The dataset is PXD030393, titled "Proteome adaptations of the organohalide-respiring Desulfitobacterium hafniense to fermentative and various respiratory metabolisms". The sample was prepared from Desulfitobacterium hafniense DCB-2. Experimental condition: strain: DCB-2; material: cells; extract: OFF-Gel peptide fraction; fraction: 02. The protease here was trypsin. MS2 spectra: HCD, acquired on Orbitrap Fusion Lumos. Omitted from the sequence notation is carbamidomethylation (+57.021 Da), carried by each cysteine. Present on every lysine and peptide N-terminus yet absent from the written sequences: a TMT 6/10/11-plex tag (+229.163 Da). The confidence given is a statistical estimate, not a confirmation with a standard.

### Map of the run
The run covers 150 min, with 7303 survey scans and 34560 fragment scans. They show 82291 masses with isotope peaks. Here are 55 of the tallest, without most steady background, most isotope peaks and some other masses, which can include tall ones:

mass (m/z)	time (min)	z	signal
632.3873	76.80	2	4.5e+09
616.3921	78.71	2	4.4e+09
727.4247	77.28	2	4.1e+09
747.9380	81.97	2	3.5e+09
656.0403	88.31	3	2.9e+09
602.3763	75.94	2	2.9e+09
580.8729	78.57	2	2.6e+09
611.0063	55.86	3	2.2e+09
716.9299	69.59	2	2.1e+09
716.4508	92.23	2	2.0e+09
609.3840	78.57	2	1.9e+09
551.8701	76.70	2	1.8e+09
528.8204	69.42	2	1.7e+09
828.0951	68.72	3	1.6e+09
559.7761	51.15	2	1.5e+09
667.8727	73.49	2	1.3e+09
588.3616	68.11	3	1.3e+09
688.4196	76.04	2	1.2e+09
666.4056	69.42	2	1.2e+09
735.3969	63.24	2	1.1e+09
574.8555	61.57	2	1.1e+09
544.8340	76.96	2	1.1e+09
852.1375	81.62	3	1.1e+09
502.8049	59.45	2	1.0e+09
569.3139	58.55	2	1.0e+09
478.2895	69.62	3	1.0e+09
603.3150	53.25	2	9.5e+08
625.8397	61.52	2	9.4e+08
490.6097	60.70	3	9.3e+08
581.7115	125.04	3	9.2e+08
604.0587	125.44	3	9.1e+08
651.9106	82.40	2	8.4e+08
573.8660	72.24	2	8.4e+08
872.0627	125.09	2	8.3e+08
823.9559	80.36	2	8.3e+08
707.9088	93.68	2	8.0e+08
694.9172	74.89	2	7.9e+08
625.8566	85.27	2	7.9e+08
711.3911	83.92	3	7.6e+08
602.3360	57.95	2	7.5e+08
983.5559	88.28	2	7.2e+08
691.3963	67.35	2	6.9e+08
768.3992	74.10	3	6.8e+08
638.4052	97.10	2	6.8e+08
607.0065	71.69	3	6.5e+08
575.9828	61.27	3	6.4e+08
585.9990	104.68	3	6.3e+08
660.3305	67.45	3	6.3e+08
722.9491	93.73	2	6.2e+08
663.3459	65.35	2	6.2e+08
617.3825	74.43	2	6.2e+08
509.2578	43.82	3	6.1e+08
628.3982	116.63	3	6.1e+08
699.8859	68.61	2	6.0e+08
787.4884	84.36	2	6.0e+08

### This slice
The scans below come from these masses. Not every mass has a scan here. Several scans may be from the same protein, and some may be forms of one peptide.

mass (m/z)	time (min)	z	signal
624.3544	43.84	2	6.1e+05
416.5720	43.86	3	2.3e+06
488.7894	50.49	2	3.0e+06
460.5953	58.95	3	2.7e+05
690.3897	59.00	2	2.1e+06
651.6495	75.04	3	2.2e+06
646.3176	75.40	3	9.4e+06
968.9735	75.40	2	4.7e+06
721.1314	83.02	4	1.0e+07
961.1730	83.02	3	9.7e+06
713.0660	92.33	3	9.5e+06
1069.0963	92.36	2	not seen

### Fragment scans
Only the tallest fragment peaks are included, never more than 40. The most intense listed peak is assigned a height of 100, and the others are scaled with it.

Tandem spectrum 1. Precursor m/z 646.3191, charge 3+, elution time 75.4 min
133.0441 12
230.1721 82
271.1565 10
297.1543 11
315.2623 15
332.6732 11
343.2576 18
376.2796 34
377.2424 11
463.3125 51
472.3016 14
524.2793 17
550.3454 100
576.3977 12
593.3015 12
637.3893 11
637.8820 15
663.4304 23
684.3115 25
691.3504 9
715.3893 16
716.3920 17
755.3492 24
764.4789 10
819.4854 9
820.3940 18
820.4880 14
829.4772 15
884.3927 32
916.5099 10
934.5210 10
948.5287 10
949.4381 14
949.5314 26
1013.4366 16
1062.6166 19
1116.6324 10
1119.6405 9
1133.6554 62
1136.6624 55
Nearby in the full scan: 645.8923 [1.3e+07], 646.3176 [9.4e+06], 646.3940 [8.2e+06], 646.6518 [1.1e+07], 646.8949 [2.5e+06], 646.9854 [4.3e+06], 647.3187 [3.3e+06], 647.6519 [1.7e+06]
What each peak is: imm(C(cam)) 133.04, whole tag 230.17, y1 376.28, b1 377.24, y2 463.31, b2 524.28, y3 550.35, y4 663.43, b3 684.31, b4-64 691.35, b4 755.35, y5 764.48, b5-64 820.39, b5 884.39, b6-64 949.44, b6 1013.44
Proposed sequence: FM[Oxidation]CAEECTISSK, 99%

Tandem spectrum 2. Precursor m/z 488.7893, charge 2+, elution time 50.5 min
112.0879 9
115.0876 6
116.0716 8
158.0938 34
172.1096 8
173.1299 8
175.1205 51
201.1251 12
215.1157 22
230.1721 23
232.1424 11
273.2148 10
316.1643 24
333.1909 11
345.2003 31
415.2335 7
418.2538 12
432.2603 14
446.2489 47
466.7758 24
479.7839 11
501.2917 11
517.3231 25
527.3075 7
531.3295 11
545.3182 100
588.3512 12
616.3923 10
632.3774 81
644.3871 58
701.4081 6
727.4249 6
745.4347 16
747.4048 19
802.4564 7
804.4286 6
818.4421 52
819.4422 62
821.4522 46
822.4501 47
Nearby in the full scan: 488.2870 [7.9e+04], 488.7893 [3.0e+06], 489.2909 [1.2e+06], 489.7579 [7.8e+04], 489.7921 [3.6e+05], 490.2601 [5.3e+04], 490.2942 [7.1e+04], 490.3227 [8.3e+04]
What each peak is: imm(R-17) 112.09, y1-17 158.09, int TV-28 173.13, y1 175.12, int TV 201.13, y2-17 215.12, whole tag 230.17, y2 232.14, y3-17 316.16, y3 333.19, b1 345.20, y4-17 415.23, a2 418.25, y4 432.26, b2 446.25, prec-18^2+ 479.78, a3 517.32, b3-18 527.31, y5 531.33, b3 545.32, a4 616.39, y6 632.38, b4 644.39, b5-18 727.42, b5 745.43, b6 802.46
Proposed sequence: DTVVTGR, 99%

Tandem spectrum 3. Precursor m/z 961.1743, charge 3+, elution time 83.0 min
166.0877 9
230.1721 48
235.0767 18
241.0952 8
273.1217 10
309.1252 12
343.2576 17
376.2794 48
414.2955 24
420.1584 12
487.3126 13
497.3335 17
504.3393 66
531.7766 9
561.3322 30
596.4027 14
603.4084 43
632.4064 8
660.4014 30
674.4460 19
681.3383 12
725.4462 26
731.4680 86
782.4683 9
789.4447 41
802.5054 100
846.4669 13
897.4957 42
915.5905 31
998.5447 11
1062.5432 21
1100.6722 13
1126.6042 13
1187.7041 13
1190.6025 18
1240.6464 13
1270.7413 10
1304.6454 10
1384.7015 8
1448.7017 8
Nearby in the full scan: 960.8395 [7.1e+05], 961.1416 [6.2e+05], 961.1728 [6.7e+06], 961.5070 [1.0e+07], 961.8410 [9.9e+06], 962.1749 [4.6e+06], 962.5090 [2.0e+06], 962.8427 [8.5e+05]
What each peak is: whole tag 230.17, int M[Oxidation]S 235.08, int SGQ 273.12, b1 343.26, y1 376.28, b2 414.30, int M[Oxidation]SGQ 420.16, y2-17 487.31, b3-64 497.33, y2 504.34, b3 561.33, b4-64 596.40, y3 603.41, a4 632.41, b4 660.40, y4 674.45, b5-64 725.45, y5 731.47, b6-64 782.47, b5 789.44, y6 802.51, b6 846.47, b7-64 897.50, y7 915.59, b8-64 998.54, b8 1062.54, y9 1100.67, b9-64 1126.60, y10 1187.70, b9 1190.60, b10-64 1240.65, y11-64 1270.74, b10 1304.65, b12-64 1384.70, b12 1448.70
Proposed sequence: LAM[Oxidation]VEGDTQNGSVM[Oxidation]SGQIAGAVQK, 99%

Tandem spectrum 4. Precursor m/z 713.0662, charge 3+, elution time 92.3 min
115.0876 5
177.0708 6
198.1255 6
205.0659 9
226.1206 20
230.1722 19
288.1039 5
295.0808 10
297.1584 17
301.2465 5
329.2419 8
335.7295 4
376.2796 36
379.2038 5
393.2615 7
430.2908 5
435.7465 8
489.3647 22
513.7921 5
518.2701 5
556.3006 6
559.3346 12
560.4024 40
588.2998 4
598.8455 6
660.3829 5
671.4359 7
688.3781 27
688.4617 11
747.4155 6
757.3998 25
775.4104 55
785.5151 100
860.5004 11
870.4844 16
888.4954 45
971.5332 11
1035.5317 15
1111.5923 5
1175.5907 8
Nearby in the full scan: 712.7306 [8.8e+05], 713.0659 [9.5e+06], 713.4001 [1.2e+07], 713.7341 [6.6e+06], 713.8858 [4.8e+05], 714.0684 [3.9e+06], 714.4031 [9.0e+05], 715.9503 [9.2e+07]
What each peak is: int M[Oxidation]G-28 177.07, int PQ-28 198.13, int M[Oxidation]G 205.07, int PQ 226.12, whole tag 230.17, int M[Oxidation]M[Oxidation] 295.08, int PQA 297.16, a1 301.25, b1 329.24, y1 376.28, y5^2+ 393.26, b2 430.29, y2 489.36, b3 559.33, y3 560.40, a4 660.38, y4-17 671.44, b4 688.38, y4 688.46, a5 747.42, b5-18 757.40, b5 775.41, y5 785.52, a6 860.50, b6-18 870.48, b6 888.50, b7-64 971.53, b7 1035.53, b9-64 1175.59
Proposed sequence: VTEESLM[Oxidation]M[Oxidation]GIPQAIK, 99%

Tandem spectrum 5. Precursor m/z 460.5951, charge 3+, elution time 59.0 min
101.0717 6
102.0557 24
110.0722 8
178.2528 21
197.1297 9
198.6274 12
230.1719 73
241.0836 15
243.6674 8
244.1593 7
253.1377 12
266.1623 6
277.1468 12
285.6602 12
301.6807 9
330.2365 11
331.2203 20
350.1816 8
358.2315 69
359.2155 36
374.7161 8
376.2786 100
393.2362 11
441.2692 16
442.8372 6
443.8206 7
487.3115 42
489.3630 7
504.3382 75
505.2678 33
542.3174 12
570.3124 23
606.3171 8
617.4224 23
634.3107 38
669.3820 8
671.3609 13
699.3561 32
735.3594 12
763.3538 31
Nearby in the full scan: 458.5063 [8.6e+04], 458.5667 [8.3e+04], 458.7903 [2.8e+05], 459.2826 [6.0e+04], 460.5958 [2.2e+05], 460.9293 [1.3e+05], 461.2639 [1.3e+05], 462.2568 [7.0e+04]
What each peak is: imm(Q) 101.07, imm(E) 102.06, whole tag 230.17, y2-17^2+ 244.16, a1 330.24, b1 358.23, y1 376.28, b2-64 441.27, y2-17 487.31, y2 504.34, b2 505.27, b3-64 570.31, a3 606.32, y3 617.42, b3 634.31, b4-64 699.36, a4 735.36, b4 763.35
Proposed sequence: QM[Oxidation]EELQK, 99%

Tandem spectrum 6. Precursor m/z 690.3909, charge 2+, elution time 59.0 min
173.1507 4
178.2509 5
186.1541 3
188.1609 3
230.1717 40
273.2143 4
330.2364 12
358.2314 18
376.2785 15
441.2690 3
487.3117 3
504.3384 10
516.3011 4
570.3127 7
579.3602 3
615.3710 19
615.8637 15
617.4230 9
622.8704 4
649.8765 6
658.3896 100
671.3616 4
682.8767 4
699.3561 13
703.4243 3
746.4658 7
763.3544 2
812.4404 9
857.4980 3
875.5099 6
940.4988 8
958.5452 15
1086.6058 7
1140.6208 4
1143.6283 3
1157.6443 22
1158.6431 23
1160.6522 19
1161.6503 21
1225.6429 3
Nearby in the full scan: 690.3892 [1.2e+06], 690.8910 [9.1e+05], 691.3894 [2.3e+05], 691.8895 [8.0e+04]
Same neutral mass as scan 5, in a different charge state and at about the same time. Shared peaks include scan 5's b1, b4, y1, y2 and y3.
What each peak is: whole tag 230.17, a1 330.24, b1 358.23, y1 376.28, b2-64 441.27, y2-17 487.31, y2 504.34, b3-64 570.31, y3 617.42, prec-64^2+ 658.39, b4-64 699.36, y4 746.47, b4 763.35, b5-64 812.44, y5-18 857.50, y5 875.51, b6-64 940.50, y6-64 958.55
Proposed sequence: QM[Oxidation]EELQK, 99%

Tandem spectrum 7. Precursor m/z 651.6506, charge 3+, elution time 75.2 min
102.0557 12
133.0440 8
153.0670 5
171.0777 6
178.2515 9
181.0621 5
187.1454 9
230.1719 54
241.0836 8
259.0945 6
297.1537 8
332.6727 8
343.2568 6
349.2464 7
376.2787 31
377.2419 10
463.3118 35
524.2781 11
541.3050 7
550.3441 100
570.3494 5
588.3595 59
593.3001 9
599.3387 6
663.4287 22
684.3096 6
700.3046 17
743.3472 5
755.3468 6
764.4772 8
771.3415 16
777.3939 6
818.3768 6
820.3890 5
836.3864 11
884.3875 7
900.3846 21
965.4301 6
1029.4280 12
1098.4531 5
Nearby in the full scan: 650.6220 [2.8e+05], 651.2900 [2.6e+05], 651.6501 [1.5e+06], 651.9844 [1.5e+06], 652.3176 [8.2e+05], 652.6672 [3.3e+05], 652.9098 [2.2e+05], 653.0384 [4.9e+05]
Compared with scan 1, this peptide measures about 15.99 Da heavier. Shared peaks include scan 1's b1, y1, y2, y3, y4 and y5. Shifted by that mass: scan 1's b3 to 700.30, b4 to 771.34, b5 to 900.38, b6 to 1029.43.
What each peak is: imm(E) 102.06, imm(C(cam)) 133.04, whole tag 230.17, int EE-18 241.08, int EE 259.09, a1 349.25, y1 376.28, b1 377.24, y2 463.31, y3 550.34, y4 663.43, b3 700.30, a4 743.35, y5 764.48, b4 771.34, b5 900.38, b6 1029.43
Proposed sequence: FM[Dioxidation]CAEECTISSK, 90%

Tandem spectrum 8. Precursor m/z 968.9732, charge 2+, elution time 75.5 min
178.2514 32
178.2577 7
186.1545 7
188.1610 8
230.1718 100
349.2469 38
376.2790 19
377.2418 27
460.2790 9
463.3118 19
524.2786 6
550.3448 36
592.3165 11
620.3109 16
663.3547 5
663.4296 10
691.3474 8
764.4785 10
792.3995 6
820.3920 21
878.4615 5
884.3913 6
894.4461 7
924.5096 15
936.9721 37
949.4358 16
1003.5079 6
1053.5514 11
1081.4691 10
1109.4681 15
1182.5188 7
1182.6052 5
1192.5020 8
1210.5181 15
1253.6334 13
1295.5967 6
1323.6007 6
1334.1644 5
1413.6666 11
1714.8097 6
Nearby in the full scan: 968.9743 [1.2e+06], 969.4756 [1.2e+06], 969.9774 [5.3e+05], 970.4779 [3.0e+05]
Same neutral mass as scan 1, in a different charge state and at about the same time. Recurring here: scan 1's b1, b2, b5, y1, y2, y3, y4 and y5.
What each peak is: whole tag 230.17, a1 349.25, y1 376.28, b1 377.24, b2-64 460.28, y2 463.31, b2 524.28, y3 550.34, b3-64 620.31, y4 663.43, b4-64 691.35, y5 764.48, b5-64 820.39, b5 884.39, y6 924.51, prec-64^2+ 936.97, b6-64 949.44, y7 1053.55, b7-64 1109.47, y8 1182.61, b8-64 1210.52, y9 1253.63, b9-64 1323.60, y10 1413.67
Proposed sequence: FM[Oxidation]CAEECTISSK, 99%

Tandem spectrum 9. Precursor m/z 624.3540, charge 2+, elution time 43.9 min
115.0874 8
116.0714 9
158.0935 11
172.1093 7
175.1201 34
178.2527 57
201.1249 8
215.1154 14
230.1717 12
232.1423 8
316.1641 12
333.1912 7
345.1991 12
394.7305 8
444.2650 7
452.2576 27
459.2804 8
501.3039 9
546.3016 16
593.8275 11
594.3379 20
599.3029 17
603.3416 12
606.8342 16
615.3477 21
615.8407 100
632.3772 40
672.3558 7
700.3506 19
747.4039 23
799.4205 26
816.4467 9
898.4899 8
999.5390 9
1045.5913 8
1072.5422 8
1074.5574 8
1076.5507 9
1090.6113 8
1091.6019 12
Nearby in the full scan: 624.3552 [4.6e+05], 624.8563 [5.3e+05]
Relative to scan 2, this peptide measures about 271.13 Da heavier. The peaks in common include scan 2's b1, y1, y2, y3 and y6. Moved by the same mass: scan 2's b3 to 816.45 (b5 here).
What each peak is: y1-17 158.09, y1 175.12, int TV 201.12, y2-17 215.12, whole tag 230.17, y2 232.14, y3-17 316.16, y3 333.19, b1 345.20, y8^2+ 452.26, b2 501.30, b3-17 599.30, prec-18^2+ 615.35, prec-17^2+ 615.84, y6 632.38, b4-17 700.35, y7 747.40, b5-17 799.42, b5 816.45, b6-17 898.49, b7-17 999.54
Proposed sequence: DRDTVVTGR, 99%

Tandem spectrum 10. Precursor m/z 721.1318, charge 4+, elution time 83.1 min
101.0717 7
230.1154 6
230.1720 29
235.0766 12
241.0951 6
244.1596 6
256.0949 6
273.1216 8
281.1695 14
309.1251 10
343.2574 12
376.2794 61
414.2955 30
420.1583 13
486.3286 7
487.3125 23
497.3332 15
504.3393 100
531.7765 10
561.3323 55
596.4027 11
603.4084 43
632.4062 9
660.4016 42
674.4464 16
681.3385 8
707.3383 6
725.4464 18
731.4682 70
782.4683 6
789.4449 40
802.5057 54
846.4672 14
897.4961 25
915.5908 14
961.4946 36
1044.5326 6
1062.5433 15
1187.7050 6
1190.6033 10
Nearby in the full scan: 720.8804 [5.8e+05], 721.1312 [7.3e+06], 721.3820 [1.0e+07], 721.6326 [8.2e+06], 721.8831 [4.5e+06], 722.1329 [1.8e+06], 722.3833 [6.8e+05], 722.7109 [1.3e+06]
Same neutral mass as scan 3, in a different charge state and at about the same time. Recurring here: scan 3's y1, y2, y3, y4, y5, y6, y7 and y10.
What each peak is: imm(Q) 101.07, int TQ 230.12, whole tag 230.17, int M[Oxidation]S 235.08, y2-17^2+ 244.16, int SGQ 273.12, b1 343.26, y1 376.28, b2 414.30, int M[Oxidation]SGQ 420.16, y2-18 486.33, y2-17 487.31, b3-64 497.33, y2 504.34, b3 561.33, b4-64 596.40, y3 603.41, a4 632.41, b4 660.40, y4 674.45, b5-64 725.45, y5 731.47, b6-64 782.47, b5 789.44, y6 802.51, b6 846.47, b7-64 897.50, y7 915.59, b7 961.49, b8-18 1044.53, b8 1062.54, y10 1187.71, b9 1190.60
Proposed sequence: LAM[Oxidation]VEGDTQNGSVM[Oxidation]SGQIAGAVQK, 99%

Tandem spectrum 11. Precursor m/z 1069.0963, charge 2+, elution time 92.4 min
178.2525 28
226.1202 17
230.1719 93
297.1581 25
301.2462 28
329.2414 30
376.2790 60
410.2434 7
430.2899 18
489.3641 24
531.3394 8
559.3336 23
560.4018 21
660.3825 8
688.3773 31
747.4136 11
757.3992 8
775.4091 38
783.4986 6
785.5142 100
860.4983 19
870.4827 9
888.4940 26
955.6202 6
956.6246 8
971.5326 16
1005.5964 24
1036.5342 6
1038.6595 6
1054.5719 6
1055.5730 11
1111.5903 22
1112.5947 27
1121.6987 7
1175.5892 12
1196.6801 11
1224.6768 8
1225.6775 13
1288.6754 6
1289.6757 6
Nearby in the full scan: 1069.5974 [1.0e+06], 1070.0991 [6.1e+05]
The same neutral mass as scan 4, in a different charge state and at about the same time. Recurring here: scan 4's b3, b4, b5, b6, y1, y2, y3 and y5.
What each peak is: int PQ 226.12, whole tag 230.17, int PQA 297.16, a1 301.25, b1 329.24, y1 376.28, int IPQA 410.24, b2 430.29, y2 489.36, a3 531.34, b3 559.33, y3 560.40, a4 660.38, b4 688.38, a5 747.41, b5-18 757.40, b5 775.41, y5 785.51, a6 860.50, b6-18 870.48, b6 888.49, y7 955.62, b7-64 971.53, y8-64 1038.66, b9-64 1175.59, b10-64 1288.68, b10-64 isotope 1289.68
Proposed sequence: VTEESLM[Oxidation]M[Oxidation]GIPQAIK, 99%

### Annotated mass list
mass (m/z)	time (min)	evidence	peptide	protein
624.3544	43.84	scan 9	DRDTVVTGR	Probable nitronate monooxygenase (B8FRS5)
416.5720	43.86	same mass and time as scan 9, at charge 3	DRDTVVTGR	Probable nitronate monooxygenase (B8FRS5)
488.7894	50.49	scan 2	DTVVTGR	Probable nitronate monooxygenase (B8FRS5)
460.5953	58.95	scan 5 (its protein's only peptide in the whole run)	QM[Oxidation]EELQK	Transcriptional regulator, MerR family (B8FSF0) (rests on one peptide)
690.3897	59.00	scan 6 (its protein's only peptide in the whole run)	QM[Oxidation]EELQK	Transcriptional regulator, MerR family (B8FSF0) (rests on one peptide)
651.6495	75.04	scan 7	FM[Dioxidation]CAEECTISSK	Probable nitronate monooxygenase (B8FRS5)
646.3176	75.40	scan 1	FM[Oxidation]CAEECTISSK	Probable nitronate monooxygenase (B8FRS5)
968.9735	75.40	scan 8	FM[Oxidation]CAEECTISSK	Probable nitronate monooxygenase (B8FRS5)
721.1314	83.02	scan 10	LAM[Oxidation]VEGDTQNGSVM[Oxidation]SGQIAGAVQK	Probable nitronate monooxygenase (B8FRS5)
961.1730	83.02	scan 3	LAM[Oxidation]VEGDTQNGSVM[Oxidation]SGQIAGAVQK	Probable nitronate monooxygenase (B8FRS5)
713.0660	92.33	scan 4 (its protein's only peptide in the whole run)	VTEESLM[Oxidation]M[Oxidation]GIPQAIK	map (rests on one peptide)
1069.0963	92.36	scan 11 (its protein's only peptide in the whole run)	VTEESLM[Oxidation]M[Oxidation]GIPQAIK	map (rests on one peptide)

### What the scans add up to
- Scans 1, 2, 3, 7, 8, 9 and 10: 4 peptides of Probable nitronate monooxygenase (Dhaf_3819, B8FRS5). These scans cover residues 195-206, 216-224 and 264-287 of its 315 residues.